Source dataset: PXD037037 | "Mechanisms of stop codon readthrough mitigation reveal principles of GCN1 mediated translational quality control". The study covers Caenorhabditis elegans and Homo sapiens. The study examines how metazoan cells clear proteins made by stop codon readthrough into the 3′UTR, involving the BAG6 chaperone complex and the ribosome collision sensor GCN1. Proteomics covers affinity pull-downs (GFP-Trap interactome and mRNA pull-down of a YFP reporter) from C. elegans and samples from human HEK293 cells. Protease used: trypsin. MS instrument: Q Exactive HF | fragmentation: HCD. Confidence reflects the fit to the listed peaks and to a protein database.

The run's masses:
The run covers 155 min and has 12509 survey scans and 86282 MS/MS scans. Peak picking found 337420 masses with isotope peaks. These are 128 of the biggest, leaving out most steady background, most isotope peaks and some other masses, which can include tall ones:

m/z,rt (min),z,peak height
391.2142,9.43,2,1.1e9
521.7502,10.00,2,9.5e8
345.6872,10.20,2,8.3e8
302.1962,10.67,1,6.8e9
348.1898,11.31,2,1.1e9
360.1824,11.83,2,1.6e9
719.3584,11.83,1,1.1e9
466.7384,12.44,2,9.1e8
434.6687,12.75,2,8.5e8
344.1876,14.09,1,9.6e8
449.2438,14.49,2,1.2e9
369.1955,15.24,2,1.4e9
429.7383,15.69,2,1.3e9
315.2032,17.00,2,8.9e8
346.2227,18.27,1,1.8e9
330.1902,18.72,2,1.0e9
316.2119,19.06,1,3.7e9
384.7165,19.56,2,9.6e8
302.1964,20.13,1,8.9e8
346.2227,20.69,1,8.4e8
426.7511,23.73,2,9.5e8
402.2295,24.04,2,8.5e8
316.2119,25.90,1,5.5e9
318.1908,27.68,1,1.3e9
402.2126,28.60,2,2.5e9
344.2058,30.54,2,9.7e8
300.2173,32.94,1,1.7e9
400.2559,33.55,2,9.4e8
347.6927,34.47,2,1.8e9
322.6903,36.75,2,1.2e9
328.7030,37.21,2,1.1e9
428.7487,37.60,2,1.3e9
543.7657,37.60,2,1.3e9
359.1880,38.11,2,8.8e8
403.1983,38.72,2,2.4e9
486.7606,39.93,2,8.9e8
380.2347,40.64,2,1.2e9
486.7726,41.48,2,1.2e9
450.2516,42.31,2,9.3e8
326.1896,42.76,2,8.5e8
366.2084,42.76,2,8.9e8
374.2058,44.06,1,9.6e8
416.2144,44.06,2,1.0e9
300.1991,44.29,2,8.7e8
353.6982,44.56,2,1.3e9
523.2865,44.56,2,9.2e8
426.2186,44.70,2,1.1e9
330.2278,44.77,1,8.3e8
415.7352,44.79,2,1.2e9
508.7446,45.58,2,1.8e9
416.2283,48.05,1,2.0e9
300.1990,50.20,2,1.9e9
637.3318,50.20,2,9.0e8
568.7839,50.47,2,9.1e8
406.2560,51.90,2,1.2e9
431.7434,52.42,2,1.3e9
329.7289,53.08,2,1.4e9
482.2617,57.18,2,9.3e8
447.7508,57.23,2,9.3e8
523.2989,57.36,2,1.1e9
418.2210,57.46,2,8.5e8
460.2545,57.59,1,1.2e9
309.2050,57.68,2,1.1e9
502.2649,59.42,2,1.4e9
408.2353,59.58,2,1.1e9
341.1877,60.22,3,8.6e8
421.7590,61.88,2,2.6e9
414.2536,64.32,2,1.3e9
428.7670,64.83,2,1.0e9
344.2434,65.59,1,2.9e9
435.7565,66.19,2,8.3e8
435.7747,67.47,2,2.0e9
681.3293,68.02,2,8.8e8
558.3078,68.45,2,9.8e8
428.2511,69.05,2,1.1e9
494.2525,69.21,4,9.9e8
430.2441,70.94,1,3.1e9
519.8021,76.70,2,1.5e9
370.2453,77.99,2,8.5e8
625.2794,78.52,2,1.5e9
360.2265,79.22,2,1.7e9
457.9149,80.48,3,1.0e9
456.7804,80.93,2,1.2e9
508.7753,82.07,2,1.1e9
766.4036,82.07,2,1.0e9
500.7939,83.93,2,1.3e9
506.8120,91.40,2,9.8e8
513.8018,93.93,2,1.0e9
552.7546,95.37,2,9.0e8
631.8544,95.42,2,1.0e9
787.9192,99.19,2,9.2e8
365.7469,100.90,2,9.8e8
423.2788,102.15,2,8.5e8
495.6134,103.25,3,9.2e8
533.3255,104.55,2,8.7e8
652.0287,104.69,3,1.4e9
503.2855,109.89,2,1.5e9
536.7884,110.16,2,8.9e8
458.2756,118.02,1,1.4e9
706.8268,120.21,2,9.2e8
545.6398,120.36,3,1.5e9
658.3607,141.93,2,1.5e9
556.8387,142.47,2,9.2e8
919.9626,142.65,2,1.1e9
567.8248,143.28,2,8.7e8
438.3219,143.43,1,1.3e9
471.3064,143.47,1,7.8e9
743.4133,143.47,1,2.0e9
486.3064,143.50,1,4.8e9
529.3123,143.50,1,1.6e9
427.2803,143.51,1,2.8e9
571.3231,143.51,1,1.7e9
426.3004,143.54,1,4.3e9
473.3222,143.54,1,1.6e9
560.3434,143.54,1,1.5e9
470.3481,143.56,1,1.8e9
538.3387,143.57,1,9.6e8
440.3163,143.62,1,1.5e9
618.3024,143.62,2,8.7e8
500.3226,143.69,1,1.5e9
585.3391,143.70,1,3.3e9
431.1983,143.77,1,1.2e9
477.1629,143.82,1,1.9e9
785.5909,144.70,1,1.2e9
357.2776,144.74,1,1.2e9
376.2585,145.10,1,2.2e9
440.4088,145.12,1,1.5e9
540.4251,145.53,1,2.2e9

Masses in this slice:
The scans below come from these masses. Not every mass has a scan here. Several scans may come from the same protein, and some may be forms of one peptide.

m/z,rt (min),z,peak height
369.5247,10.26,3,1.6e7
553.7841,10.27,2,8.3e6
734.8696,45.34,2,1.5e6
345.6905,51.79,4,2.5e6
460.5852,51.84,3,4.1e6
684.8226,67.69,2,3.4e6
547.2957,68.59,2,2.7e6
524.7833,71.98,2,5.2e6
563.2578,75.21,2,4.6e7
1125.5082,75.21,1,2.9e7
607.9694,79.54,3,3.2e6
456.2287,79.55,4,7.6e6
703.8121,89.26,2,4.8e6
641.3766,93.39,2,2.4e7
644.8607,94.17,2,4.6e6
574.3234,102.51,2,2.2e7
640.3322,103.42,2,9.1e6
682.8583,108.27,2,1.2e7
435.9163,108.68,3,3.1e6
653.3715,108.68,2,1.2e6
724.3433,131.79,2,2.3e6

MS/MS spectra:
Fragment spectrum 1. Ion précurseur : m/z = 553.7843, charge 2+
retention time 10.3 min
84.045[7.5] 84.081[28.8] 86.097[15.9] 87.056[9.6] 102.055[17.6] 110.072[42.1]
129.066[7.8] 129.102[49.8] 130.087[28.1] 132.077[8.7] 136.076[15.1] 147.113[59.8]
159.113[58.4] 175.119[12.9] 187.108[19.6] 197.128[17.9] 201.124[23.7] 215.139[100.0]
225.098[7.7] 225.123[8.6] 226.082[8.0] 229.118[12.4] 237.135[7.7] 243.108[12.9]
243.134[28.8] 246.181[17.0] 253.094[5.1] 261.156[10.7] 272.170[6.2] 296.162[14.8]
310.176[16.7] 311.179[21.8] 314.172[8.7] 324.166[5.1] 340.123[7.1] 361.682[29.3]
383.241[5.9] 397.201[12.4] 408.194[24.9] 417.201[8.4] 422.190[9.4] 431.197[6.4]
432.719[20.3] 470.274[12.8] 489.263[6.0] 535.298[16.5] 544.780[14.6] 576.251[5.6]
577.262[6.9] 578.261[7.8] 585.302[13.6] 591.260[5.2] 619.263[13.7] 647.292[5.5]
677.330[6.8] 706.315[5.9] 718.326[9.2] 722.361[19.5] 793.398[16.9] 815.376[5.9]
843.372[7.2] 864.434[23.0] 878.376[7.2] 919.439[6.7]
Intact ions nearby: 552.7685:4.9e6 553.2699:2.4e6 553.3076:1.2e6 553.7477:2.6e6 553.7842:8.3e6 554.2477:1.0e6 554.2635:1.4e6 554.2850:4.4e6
Peak annotations: [(147.113, "y(1) +K"), (246.181, "y(2) +V"), (383.241, "y(3) +H"), (470.274, "y(4) +S"), (585.302, "y(5) +D"), (722.361, "y(6) +H"), (361.682, "y(6)++"), (793.398, "y(7) +A"), (397.201, "y(7)++"), (864.434, "y(8) +A"), (432.719, "y(8)++"), (489.263, "y(9)++ +I"), (243.134, "b(2) +EI"), (314.172, "b(3) +A"), (431.197, "b(8)++"), (129.102, "y(1)-H2O"), (130.087, "y(1)-NH3"), (225.123, "b(2)-H2O"), (296.162, "b(3)-H2O"), (706.315, "b(7)-H2O"), (843.372, "b(8)-H2O"), (422.190, "b(8)-H2O++"), (102.055, "a(1)"), (215.139, "a(2)"), (544.780, "precursor-H2O++"), (225.098, "int. SH"), (237.135, "int. HV"), (253.094, "int. HD"), (324.166, "int. SHV"), (340.123, "int. HDS"), (84.045, "imm. E-H2O"), (84.081, "imm. K-NH3"), (86.097, "imm. L/I"), (110.072, "imm. H")]
Candidate sequences: {"EIAAHDSHVK": "confident"}
From: Eukaryotic translation initiation factor 3 subunit A (egl-45, P34339)

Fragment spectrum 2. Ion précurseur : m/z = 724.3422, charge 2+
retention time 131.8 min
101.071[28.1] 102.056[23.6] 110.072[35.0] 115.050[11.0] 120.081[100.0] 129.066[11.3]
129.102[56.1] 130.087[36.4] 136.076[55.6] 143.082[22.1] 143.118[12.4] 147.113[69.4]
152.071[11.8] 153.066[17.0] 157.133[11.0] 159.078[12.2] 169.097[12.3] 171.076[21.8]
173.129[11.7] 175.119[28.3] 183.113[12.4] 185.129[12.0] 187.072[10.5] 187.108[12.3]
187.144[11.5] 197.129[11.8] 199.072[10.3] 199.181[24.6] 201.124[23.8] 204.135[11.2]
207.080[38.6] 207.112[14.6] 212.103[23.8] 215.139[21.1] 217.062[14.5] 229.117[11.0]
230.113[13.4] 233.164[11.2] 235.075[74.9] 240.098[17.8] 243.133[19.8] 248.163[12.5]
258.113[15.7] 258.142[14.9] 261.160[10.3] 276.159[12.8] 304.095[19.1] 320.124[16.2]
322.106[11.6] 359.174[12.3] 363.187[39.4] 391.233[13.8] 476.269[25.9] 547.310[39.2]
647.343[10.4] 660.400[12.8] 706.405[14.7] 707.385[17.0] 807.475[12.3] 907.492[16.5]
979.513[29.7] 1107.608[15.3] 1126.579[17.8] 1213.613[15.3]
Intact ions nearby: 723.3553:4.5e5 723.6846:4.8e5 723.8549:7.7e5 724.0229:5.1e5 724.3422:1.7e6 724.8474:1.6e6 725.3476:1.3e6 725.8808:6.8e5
Peak annotations: [(147.113, "y(1) +K"), (276.159, "y(2) +E"), (363.187, "y(3) +S"), (476.269, "y(4) +L"), (547.310, "y(5) +A"), (660.400, "y(6) +I"), (979.513, "y(9) +GDF"), (1126.579, "y(10) +F"), (1213.613, "y(11) +S"), (235.075, "b(2) +M[+15.9949]S"), (322.106, "b(3) +S"), (129.102, "y(1)-H2O"), (130.087, "y(1)-NH3"), (258.142, "y(2)-H2O"), (171.076, "b(2)-CH4SO"), (217.062, "b(2)-H2O"), (304.095, "b(3)-H2O"), (207.080, "a(2)"), (157.133, "int. IA-CO"), (173.129, "int. LS-CO"), (183.113, "int. LS-H2O"), (185.129, "int. IA"), (201.124, "int. LS"), (233.164, "int. FI-CO"), (261.160, "int. FI"), (320.124, "int. FGD"), (102.056, "imm. E"), (120.081, "imm. F")]
Candidate sequences: {"M[+15.9949]SSFGDFIALSEK": "confident"}
From: Bifunctional purine biosynthesis protein ATIC (atic-1, Q95QQ4)

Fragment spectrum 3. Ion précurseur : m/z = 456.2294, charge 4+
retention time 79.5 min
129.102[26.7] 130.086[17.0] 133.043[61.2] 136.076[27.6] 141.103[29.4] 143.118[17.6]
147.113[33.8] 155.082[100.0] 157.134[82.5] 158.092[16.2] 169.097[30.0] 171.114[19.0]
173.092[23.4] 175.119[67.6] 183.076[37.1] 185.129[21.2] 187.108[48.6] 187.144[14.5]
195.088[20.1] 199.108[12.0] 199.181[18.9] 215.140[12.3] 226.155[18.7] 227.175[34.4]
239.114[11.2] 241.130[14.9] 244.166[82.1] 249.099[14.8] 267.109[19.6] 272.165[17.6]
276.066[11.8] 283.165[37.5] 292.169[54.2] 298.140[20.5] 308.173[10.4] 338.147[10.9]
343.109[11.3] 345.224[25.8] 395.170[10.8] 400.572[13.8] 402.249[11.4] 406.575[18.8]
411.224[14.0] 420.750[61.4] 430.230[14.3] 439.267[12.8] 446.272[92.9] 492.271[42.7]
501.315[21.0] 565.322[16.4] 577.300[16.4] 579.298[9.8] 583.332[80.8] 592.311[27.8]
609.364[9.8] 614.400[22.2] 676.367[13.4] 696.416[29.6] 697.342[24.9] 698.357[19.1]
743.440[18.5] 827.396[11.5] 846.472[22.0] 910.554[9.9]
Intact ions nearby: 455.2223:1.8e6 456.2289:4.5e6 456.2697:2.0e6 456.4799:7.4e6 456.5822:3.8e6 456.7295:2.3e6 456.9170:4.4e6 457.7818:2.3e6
Peak annotations: [(175.119, "y(1) +R"), (345.224, "y(3) +GL"), (446.272, "y(4) +T"), (583.332, "y(5) +H"), (292.169, "y(5)++"), (696.416, "y(6) +I"), (910.554, "y(8) +TL"), (609.364, "y(11)++ +HGI"), (406.575, "y(11)+++"), (158.092, "y(1)-NH3"), (565.322, "y(5)-H2O"), (283.165, "y(5)-H2O++"), (183.076, "b(2)-H2O"), (343.109, "b(3)-H2O"), (173.092, "a(2)"), (308.173, "int. HGI"), (133.043, "imm. C(cam)")]
Candidate sequences: {"EAC[+57.0215]DEHGITLIHTGLR": "fairly confident"}
From: Bifunctional purine biosynthesis protein ATIC (atic-1, Q95QQ4)

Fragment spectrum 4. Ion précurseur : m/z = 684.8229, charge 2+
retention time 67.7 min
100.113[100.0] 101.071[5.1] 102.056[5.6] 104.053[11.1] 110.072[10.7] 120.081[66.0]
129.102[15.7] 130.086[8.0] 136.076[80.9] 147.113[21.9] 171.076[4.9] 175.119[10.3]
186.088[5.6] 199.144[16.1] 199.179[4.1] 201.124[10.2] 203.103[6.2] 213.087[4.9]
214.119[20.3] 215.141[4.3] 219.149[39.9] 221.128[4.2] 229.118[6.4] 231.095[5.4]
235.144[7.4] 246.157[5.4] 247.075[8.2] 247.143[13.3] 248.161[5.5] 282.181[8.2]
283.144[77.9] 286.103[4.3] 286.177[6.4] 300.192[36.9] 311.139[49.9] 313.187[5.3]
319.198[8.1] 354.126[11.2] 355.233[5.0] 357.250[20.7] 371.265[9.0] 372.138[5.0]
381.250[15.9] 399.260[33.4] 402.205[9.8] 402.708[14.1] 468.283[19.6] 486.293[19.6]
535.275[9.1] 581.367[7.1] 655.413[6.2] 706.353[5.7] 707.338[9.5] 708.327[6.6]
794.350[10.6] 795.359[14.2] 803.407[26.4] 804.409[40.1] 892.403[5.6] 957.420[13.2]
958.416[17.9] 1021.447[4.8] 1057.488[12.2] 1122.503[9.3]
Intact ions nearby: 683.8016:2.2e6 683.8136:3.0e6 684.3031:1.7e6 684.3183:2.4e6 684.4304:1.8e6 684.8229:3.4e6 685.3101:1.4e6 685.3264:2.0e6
Peak annotations: [(147.113, "y(1) +K"), (357.250, "y(3) +PL"), (892.403, "y(8)"), (1021.447, "y(9) +E"), (1122.503, "y(10) +T"), (247.143, "b(2) +VF"), (129.102, "y(1)-H2O"), (130.086, "y(1)-NH3"), (219.149, "a(2)"), (102.056, "imm. E"), (104.053, "imm. M"), (120.081, "imm. F")]
Candidate sequences: {"VFTEDDM[+15.9949]GTPLK": "fairly confident"}
From: UBX domain-containing protein 1 (ubxn-1, Q9TXH9)

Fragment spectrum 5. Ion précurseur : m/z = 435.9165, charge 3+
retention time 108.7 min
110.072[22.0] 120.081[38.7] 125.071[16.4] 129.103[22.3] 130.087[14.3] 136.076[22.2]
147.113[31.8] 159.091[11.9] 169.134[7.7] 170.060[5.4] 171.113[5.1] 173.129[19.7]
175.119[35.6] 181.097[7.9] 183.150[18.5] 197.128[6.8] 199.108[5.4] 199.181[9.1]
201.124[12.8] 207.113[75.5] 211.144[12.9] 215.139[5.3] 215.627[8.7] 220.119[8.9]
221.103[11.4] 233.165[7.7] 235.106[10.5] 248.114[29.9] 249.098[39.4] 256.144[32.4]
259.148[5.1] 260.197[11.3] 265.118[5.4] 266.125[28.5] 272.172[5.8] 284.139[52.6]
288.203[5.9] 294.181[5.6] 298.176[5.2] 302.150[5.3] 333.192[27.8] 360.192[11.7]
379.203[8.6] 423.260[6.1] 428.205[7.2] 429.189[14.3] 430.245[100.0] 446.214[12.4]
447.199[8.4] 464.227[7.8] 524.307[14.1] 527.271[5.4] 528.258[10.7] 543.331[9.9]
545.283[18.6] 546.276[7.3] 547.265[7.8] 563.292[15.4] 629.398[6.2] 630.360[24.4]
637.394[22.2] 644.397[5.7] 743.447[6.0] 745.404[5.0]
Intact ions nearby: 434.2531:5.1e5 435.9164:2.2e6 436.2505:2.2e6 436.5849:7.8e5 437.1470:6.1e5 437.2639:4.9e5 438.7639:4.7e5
Peak annotations: [(147.113, "y(1) +K"), (333.192, "y(2) +W"), (430.245, "y(3) +P"), (215.627, "y(3)++"), (543.331, "y(4) +L"), (272.172, "y(4)++"), (630.360, "y(5) +S"), (743.447, "y(6) +L"), (266.125, "b(2) +QH"), (464.227, "b(4) +PT"), (563.292, "b(5) +V"), (129.103, "y(1)-H2O"), (130.087, "y(1)-NH3"), (207.113, "y(3)-NH3++"), (248.114, "b(2)-H2O"), (249.098, "b(2)-NH3"), (446.214, "b(4)-H2O"), (447.199, "b(4)-NH3"), (545.283, "b(5)-H2O"), (745.404, "b(7)-H2O"), (171.113, "int. PT-CO"), (173.129, "int. TV-CO"), (181.097, "int. PT-H2O"), (183.150, "int. LP-CO"), (199.108, "int. PT"), (201.124, "int. TV"), (211.144, "int. LP"), (256.144, "int. PW-CO"), (284.139, "int. PW"), (298.176, "int. PTV"), (110.072, "imm. H"), (159.091, "imm. W")]
Candidate sequences: {"QHPTVLSLPWK": "confident"}
From: Bifunctional purine biosynthesis protein ATIC (atic-1, Q95QQ4)

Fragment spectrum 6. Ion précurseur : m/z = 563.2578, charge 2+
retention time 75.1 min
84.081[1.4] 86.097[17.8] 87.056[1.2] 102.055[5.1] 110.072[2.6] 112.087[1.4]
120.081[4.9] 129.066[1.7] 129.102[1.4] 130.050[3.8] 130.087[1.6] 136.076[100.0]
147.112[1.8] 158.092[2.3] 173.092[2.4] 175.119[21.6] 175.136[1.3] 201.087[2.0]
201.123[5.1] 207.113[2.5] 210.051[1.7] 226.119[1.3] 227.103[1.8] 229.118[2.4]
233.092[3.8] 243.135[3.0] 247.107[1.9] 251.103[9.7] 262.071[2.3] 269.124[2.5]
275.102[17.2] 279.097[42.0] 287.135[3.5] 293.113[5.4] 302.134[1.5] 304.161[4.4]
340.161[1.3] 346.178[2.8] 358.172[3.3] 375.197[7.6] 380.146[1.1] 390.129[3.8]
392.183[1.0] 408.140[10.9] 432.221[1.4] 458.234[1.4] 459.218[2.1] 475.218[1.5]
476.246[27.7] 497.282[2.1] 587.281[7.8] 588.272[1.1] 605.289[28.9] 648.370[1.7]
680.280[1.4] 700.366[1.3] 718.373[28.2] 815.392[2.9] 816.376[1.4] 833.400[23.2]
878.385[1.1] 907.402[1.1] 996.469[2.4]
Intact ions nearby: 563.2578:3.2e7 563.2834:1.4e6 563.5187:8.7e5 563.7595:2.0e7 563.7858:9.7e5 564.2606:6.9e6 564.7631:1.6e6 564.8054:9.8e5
Peak annotations: [(175.119, "y(1) +R"), (304.161, "y(2) +E"), (375.197, "y(3) +A"), (476.246, "y(4) +T"), (605.289, "y(5) +E"), (718.373, "y(6) +L"), (833.400, "y(7) +D"), (996.469, "y(8) +Y"), (130.050, "b(1) +[+42.0106]-S"), (293.113, "b(2) +Y"), (408.140, "b(3) +D"), (158.092, "y(1)-NH3"), (287.135, "y(2)-NH3"), (358.172, "y(3)-NH3"), (458.234, "y(4)-H2O"), (459.218, "y(4)-NH3"), (587.281, "y(5)-H2O"), (700.366, "y(6)-H2O"), (815.392, "y(7)-H2O"), (816.376, "y(7)-NH3"), (275.102, "b(2)-H2O"), (390.129, "b(3)-H2O"), (102.055, "a(1)"), (380.146, "a(3)"), (173.092, "int. TA"), (201.087, "int. AE"), (201.123, "int. DL-CO"), (229.118, "int. DL"), (243.135, "int. LE"), (251.103, "int. YD-CO"), (279.097, "int. YD"), (302.134, "int. ETA"), (392.183, "int. YDL"), (86.097, "imm. L/I"), (112.087, "imm. R-NH3"), (136.076, "imm. Y")]
Candidate sequences: {"[+42.0106]-SYDLETAER": "confident"}
From: V-type proton ATPase 16 kDa proteolipid subunit c 2 (vha-2, C0HLB3)

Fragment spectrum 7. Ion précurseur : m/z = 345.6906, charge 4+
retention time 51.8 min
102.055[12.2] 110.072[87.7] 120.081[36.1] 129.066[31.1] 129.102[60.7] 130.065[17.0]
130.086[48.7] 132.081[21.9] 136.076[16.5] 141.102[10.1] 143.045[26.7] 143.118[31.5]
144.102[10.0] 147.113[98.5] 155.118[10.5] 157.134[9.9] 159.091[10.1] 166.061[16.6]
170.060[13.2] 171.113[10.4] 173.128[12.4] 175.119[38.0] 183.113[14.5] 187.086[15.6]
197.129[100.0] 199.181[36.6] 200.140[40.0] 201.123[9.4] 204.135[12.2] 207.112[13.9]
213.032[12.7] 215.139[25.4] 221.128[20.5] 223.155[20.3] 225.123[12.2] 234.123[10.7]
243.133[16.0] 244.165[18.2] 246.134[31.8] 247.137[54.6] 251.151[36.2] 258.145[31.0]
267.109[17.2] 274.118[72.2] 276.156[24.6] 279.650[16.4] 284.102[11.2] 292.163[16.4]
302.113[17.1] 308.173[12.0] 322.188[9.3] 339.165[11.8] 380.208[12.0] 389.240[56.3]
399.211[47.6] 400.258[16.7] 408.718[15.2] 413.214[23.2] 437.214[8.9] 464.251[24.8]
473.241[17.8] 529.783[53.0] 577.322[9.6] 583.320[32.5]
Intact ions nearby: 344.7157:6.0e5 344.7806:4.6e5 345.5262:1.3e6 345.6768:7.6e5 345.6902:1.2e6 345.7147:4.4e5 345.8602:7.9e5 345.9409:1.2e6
Peak annotations: [(175.119, "y(1) +R"), (408.718, "y(6)++"), (473.241, "y(7)++ +E"), (529.783, "y(8)++ +L"), (399.211, "y(9)+++ +H"), (322.188, "b(3) +ALH"), (157.134, "a(2)"), (102.055, "imm. E"), (110.072, "imm. H")]
Candidate sequences: {"ALHLEELNERR": "confident"}
From: Eukaryotic translation initiation factor 3 subunit A (egl-45, P34339)

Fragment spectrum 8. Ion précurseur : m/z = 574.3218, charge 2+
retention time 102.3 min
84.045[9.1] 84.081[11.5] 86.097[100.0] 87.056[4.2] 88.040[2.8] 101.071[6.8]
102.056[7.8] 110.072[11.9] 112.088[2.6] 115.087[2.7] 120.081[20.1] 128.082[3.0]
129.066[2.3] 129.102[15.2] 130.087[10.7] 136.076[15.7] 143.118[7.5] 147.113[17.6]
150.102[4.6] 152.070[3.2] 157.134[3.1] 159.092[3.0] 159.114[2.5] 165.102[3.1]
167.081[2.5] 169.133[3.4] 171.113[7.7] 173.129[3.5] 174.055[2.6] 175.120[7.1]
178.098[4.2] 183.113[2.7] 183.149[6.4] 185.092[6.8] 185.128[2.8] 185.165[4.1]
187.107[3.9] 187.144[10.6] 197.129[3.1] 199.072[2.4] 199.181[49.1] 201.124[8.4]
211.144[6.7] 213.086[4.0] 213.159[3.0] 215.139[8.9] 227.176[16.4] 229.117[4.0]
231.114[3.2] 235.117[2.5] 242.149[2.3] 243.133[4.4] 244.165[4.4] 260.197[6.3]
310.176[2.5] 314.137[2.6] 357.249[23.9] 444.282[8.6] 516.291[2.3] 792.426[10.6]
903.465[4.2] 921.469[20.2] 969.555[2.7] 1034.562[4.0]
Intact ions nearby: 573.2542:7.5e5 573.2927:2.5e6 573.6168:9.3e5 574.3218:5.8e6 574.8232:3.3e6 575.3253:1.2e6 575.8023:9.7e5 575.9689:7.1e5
Peak annotations: [(147.113, "y(1) +K"), (260.197, "y(2) +L"), (357.249, "y(3) +P"), (444.282, "y(4) +S"), (792.426, "y(7) +SNF"), (921.469, "y(8) +E"), (1034.562, "y(9) +L"), (227.176, "b(2) +LL"), (129.102, "y(1)-H2O"), (130.087, "y(1)-NH3"), (903.465, "y(8)-H2O"), (199.181, "a(2)"), (167.081, "int. SP-H2O"), (183.149, "int. PL-CO"), (185.092, "int. SP"), (211.144, "int. PL"), (215.139, "int. LE-CO"), (243.133, "int. LE"), (84.045, "imm. E-H2O"), (84.081, "imm. K-NH3"), (86.097, "imm. L/I"), (87.056, "imm. N"), (102.056, "imm. E"), (120.081, "imm. F")]
Candidate sequences: {"LLESNFSPLK": "confident"}
From: Eukaryotic translation initiation factor 3 subunit A (egl-45, P34339)

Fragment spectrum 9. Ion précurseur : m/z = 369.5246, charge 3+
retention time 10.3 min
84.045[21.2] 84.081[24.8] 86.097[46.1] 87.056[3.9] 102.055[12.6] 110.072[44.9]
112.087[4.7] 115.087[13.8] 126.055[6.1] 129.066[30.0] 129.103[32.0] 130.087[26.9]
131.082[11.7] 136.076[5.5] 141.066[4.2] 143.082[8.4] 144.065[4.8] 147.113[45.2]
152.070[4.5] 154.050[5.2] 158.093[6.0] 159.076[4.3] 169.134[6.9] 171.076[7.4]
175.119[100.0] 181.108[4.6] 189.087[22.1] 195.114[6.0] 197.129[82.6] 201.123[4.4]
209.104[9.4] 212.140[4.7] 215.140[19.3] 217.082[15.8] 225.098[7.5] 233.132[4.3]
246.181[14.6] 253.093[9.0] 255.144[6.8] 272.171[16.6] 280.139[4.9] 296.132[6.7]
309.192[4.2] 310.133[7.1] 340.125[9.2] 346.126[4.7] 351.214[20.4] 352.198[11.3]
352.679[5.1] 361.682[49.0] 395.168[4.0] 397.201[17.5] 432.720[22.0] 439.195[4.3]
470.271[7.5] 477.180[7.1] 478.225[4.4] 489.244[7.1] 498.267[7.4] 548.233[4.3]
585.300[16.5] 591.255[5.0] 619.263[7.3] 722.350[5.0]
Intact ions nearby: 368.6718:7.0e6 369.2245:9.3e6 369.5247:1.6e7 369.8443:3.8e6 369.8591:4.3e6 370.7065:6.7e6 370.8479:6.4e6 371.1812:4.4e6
Same neutral mass as scan 1, in a different charge state and at about the same time. Recurring here: scan 1's y(1), y(2), y(4), y(5), y(6)++, y(7)++ and y(8)++.
Peak annotations: [(147.113, "y(1) +K"), (246.181, "y(2) +V"), (470.271, "y(4) +SH"), (585.300, "y(5) +D"), (361.682, "y(6)++ +H"), (397.201, "y(7)++ +A"), (432.720, "y(8)++ +A"), (129.103, "y(1)-H2O"), (130.087, "y(1)-NH3"), (352.679, "y(6)-H2O++"), (102.055, "a(1)"), (215.140, "a(2)"), (280.139, "int. AAH"), (340.125, "int. HDS"), (395.168, "int. AAHD"), (439.195, "int. DSHV"), (84.045, "imm. E-H2O"), (84.081, "imm. K-NH3"), (86.097, "imm. L/I"), (110.072, "imm. H")]
Candidate sequences: {"EIAAHDSHVK": "confident"}
From: Eukaryotic translation initiation factor 3 subunit A (egl-45, P34339)

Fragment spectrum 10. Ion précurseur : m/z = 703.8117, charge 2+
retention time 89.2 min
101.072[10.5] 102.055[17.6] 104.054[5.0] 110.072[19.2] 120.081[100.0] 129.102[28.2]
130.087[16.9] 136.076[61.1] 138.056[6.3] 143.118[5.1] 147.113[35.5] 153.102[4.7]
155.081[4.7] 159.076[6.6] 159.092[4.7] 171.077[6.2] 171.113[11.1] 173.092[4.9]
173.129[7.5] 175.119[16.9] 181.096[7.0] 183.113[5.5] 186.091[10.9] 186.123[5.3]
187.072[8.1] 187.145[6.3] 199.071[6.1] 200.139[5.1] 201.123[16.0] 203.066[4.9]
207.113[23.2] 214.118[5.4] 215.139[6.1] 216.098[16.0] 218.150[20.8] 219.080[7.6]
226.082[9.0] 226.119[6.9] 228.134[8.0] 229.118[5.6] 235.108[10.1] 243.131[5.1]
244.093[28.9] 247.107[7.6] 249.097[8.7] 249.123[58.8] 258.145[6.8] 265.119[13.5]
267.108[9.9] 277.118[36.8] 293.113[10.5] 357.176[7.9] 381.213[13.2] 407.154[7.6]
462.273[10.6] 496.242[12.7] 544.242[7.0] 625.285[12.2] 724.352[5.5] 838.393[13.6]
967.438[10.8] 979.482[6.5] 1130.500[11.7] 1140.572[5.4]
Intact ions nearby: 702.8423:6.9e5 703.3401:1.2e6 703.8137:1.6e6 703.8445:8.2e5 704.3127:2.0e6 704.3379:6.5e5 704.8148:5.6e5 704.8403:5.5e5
Peak annotations: [(147.113, "y(1) +K"), (218.150, "y(2) +A"), (381.213, "y(3) +Y"), (496.242, "y(4) +D"), (625.285, "y(5) +E"), (724.352, "y(6) +V"), (838.393, "y(7) +N"), (967.438, "y(8) +E"), (1130.500, "y(9) +Y"), (277.118, "b(2) +FE"), (129.102, "y(1)-H2O"), (130.087, "y(1)-NH3"), (200.139, "y(2)-H2O"), (201.123, "y(2)-NH3"), (249.123, "a(2)"), (186.123, "int. NV-CO"), (207.113, "int. YA-CO"), (214.118, "int. NV"), (216.098, "int. EN-CO"), (226.082, "int. EN-H2O"), (229.118, "int. VE"), (235.108, "int. YA"), (244.093, "int. EN"), (265.119, "int. EY-CO"), (293.113, "int. EY"), (407.154, "int. YEN"), (102.055, "imm. E"), (120.081, "imm. F"), (136.076, "imm. Y")]
Candidate sequences: {"FEYENVEDYAK": "confident"}
From: Integrin alpha ina-1 (ina-1, Q03600)

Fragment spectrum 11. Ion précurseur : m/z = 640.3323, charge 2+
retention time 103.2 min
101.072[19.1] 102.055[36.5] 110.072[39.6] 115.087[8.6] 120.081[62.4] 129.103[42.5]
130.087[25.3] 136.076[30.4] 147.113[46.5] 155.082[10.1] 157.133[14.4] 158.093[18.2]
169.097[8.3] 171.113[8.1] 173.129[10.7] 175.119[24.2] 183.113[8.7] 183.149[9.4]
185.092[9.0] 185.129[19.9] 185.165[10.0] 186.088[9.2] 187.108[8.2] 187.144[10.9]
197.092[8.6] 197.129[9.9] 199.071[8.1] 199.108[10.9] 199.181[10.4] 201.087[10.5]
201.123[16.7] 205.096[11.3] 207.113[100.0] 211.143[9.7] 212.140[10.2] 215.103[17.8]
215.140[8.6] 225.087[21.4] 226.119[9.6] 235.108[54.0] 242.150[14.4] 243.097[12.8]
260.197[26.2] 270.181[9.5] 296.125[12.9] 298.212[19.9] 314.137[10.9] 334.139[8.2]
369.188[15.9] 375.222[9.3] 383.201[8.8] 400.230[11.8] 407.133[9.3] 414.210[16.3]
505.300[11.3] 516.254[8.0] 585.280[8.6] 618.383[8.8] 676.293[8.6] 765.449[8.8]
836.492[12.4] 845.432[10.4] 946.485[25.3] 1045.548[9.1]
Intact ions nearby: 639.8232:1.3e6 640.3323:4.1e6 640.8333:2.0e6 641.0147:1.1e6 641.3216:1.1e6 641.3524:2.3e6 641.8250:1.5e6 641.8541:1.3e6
Peak annotations: [(147.113, "y(1) +K"), (260.197, "y(2) +L"), (375.222, "y(3) +D"), (845.432, "y(7)"), (946.485, "y(8) +T"), (1045.548, "y(9) +V"), (235.108, "b(2) +SF"), (129.103, "y(1)-H2O"), (130.087, "y(1)-NH3"), (414.210, "y(7)-H2O++"), (207.113, "a(2)"), (101.072, "imm. Q"), (120.081, "imm. F")]
Candidate sequences: {"SFVTNQLDDLK": "confident"}
From: Signal transducing adapter molecule 1 (stam-1, O01498)

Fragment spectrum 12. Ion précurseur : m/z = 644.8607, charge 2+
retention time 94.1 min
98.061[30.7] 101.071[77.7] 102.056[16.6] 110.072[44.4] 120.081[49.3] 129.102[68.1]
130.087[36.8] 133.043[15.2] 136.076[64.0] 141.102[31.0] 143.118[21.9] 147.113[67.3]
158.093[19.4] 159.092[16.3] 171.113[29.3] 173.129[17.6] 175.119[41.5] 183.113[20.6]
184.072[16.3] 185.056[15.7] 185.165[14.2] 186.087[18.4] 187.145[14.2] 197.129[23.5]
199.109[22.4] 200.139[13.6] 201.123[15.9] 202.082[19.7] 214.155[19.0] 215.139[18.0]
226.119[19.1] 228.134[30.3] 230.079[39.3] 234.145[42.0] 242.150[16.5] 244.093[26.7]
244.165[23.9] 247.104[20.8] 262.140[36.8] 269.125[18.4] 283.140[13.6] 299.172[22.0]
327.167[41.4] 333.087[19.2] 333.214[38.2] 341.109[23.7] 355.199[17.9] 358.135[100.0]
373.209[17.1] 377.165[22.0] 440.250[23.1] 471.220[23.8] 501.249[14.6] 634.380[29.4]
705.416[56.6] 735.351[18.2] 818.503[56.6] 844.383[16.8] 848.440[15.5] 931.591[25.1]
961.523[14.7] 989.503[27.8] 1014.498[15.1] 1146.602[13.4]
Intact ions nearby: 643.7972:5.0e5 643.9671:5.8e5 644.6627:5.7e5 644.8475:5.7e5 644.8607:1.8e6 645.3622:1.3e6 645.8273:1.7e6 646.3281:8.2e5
Peak annotations: [(147.113, "y(1) +K"), (234.145, "y(2) +S"), (333.214, "y(3) +V"), (634.380, "y(6) +STI"), (705.416, "y(7) +A"), (818.503, "y(8) +L"), (931.591, "y(9) +L"), (230.079, "b(2) +ND"), (358.135, "b(3) +Q"), (471.220, "b(4) +L"), (129.102, "y(1)-H2O"), (130.087, "y(1)-NH3"), (341.109, "b(3)-NH3"), (202.082, "a(2)"), (373.209, "int. LAST"), (101.071, "imm. Q")]
Candidate sequences: {"NDQLLASTIVSK": "confident"}
From: Integrin alpha ina-1 (ina-1, Q03600)

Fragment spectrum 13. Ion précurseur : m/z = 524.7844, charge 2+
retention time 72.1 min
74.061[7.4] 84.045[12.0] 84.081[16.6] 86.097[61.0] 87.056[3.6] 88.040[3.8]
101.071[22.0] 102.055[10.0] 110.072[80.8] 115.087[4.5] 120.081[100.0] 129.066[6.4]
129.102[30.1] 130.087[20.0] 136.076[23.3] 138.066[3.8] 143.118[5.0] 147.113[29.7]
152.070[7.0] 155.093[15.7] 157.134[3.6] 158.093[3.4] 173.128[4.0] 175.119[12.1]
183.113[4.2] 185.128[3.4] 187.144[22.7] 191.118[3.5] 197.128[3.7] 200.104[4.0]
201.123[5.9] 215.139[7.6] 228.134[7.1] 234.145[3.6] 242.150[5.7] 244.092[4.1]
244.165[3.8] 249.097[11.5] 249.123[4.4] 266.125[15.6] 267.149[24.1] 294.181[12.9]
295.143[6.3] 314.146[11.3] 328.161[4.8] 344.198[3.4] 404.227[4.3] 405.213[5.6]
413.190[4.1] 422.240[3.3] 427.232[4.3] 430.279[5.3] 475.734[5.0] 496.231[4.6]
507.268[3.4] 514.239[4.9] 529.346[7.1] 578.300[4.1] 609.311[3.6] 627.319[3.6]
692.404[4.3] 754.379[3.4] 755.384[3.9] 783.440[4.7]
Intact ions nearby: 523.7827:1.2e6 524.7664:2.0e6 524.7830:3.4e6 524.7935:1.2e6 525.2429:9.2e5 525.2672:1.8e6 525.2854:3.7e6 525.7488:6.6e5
Peak annotations: [(147.113, "y(1) +K"), (294.181, "y(2) +F"), (422.240, "y(3) +Q"), (783.440, "y(6) +FTI"), (266.125, "b(2) +HQ"), (413.190, "b(3) +F"), (514.239, "b(4) +T"), (627.319, "b(5) +I"), (755.384, "b(6) +Q"), (129.102, "y(1)-H2O"), (130.087, "y(1)-NH3"), (404.227, "y(3)-H2O"), (405.213, "y(3)-NH3"), (249.097, "b(2)-NH3"), (496.231, "b(4)-H2O"), (609.311, "b(5)-H2O"), (187.144, "int. TI-CO"), (197.128, "int. TI-H2O"), (215.139, "int. TI"), (242.150, "int. IQ"), (249.123, "int. FT"), (74.061, "imm. T"), (84.045, "imm. Q-NH3"), (84.081, "imm. K-NH3"), (86.097, "imm. L/I"), (101.071, "imm. Q"), (110.072, "imm. H"), (120.081, "imm. F")]
Candidate sequences: {"HQFTIQFK": "confident"}
From: Integrin alpha ina-1 (ina-1, Q03600)

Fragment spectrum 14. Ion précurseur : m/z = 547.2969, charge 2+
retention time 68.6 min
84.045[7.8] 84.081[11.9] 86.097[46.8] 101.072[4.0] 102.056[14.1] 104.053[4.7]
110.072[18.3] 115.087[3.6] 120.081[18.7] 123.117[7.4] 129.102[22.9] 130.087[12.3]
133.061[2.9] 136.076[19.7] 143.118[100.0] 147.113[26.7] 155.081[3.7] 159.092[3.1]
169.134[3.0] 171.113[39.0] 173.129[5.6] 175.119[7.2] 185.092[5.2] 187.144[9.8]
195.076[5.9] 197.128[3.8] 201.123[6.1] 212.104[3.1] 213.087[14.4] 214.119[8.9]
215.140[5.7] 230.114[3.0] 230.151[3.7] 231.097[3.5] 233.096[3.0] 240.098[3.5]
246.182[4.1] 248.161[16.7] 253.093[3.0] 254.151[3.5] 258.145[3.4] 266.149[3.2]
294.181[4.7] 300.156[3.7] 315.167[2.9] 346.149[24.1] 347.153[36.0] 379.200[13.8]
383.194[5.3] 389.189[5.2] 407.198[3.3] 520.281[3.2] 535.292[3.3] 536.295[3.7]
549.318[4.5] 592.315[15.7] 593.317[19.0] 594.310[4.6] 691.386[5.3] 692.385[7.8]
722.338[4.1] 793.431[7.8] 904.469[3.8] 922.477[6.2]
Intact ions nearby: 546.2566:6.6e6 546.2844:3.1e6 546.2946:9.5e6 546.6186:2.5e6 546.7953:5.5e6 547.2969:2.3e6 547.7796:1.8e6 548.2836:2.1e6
Peak annotations: no ion series assigned
Candidate sequences: not identified

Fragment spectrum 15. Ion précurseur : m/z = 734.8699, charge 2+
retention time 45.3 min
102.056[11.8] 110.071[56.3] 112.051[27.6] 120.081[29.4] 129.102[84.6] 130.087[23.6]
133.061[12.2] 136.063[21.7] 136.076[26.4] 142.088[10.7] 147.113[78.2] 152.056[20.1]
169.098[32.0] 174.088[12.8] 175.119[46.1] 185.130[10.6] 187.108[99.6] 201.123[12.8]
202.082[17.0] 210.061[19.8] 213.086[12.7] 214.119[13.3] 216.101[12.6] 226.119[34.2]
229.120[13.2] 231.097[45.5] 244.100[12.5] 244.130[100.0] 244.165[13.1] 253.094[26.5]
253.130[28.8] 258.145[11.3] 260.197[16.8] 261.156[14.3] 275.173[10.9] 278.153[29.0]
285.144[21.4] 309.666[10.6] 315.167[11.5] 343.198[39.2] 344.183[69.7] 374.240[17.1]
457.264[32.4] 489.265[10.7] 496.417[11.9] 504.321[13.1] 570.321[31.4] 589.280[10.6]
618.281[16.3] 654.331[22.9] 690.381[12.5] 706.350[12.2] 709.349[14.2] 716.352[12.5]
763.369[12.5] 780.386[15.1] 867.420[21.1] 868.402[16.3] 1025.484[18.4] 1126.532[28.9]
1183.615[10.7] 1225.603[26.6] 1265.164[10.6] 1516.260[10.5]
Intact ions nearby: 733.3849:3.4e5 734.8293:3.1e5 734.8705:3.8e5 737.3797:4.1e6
Peak annotations: [(147.113, "y(1) +K"), (261.156, "y(2) +N"), (374.240, "y(3) +L"), (489.265, "y(4) +D"), (709.349, "y(6) +GY"), (780.386, "y(7) +A"), (867.420, "y(8) +S"), (1025.484, "y(10) +SA"), (1126.532, "y(11) +T"), (1225.603, "y(12) +V"), (706.350, "y(13)++ +K[+58.0055]"), (244.130, "b(2) +GK[+58.0055]"), (343.198, "b(3) +V"), (129.102, "y(1)-H2O"), (130.087, "y(1)-NH3"), (763.369, "y(7)-NH3"), (226.119, "b(2)-H2O"), (136.076, "imm. Y")]
Candidate sequences: {"GK[+58.0055]VTSASAGYDLNK": "leaning"}
From: V-type proton ATPase 16 kDa proteolipid subunit c 2 (vha-2, C0HLB3), if the peptide is right

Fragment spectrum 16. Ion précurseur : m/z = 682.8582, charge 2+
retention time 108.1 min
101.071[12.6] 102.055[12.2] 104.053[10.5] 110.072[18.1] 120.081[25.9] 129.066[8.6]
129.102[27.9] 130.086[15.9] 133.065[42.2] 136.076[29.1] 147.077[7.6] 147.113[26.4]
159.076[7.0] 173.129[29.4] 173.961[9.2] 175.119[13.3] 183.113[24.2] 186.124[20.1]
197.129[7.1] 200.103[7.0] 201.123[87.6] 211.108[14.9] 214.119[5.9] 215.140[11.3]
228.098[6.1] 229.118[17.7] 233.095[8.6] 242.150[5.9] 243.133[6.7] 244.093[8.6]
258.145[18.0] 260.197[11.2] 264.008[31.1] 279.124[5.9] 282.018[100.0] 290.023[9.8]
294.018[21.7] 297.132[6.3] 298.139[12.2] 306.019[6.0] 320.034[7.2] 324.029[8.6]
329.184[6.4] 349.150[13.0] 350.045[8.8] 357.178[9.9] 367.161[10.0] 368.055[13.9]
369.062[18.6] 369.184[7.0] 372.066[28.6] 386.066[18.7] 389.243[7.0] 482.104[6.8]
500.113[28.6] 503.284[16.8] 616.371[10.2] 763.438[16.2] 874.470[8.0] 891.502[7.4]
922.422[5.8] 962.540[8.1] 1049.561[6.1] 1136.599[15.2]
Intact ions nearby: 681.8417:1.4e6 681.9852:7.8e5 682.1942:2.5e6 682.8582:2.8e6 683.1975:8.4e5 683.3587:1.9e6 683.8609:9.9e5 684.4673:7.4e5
Peak annotations: [(147.113, "y(1) +K"), (260.197, "y(2) +L"), (389.243, "y(3) +E"), (503.284, "y(4) +N"), (616.371, "y(5) +I"), (763.438, "y(6) +F"), (891.502, "y(7) +Q"), (962.540, "y(8) +A"), (1049.561, "y(9) +S"), (1136.599, "y(10) +S"), (229.118, "b(2) +EV"), (129.102, "y(1)-H2O"), (130.086, "y(1)-NH3"), (874.470, "y(7)-NH3"), (211.108, "b(2)-H2O"), (298.139, "b(3)-H2O"), (102.055, "a(1)"), (201.123, "a(2)"), (357.178, "int. INE"), (101.071, "imm. Q"), (120.081, "imm. F")]
Candidate sequences: {"EVSSAQFINELK": "confident"}
From: Signal transducing adapter molecule 1 (stam-1, O01498)

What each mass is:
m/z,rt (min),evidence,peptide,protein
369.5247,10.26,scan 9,EIAAHDSHVK,egl-45
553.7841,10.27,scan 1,EIAAHDSHVK,egl-45
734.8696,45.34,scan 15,GK[+58.0055]VTSASAGYDLNK (uncertain),"vha-2, if the peptide is right"
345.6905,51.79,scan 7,ALHLEELNERR,egl-45
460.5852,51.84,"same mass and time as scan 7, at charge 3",ALHLEELNERR,egl-45
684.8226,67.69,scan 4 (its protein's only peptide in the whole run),VFTEDDM[+15.9949]GTPLK,ubxn-1 (rests on one peptide)
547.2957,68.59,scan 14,unknown,-
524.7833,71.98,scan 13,HQFTIQFK,ina-1
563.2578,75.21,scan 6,[+42.0106]-SYDLETAER,vha-2
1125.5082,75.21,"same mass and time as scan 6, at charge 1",[+42.0106]-SYDLETAER,vha-2
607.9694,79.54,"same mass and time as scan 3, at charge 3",EAC[+57.0215]DEHGITLIHTGLR,atic-1
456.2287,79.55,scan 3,EAC[+57.0215]DEHGITLIHTGLR,atic-1
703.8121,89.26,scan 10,FEYENVEDYAK,ina-1
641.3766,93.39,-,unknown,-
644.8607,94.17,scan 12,NDQLLASTIVSK,ina-1
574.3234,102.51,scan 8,LLESNFSPLK,egl-45
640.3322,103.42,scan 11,SFVTNQLDDLK,stam-1
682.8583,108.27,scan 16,EVSSAQFINELK,stam-1
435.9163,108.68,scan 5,QHPTVLSLPWK,atic-1
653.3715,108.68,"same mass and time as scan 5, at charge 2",QHPTVLSLPWK,atic-1
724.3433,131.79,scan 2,M[+15.9949]SSFGDFIALSEK,atic-1

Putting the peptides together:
- Scans 1, 7, 8 and 9: 3 peptides of Eukaryotic translation initiation factor 3 subunit A (egl-45, P34339). These scans cover residues 403-412, 712-722 and 747-756 of its 1076 residues.
- Scans 2, 3 and 5: 3 peptides of Bifunctional purine biosynthesis protein ATIC (atic-1, Q95QQ4). These scans cover residues 314-326, 471-481 and 575-590 of its 594 residues.
- Scans 10, 12 and 13: 3 peptides of Integrin alpha ina-1 (ina-1, Q03600). These scans cover residues 95-105, 121-132 and 761-768 of its 1139 residues.
- Scans 11 and 16: 2 peptides of Signal transducing adapter molecule 1 (stam-1, O01498). These scans cover residues 86-97 and 271-281 of its 457 residues.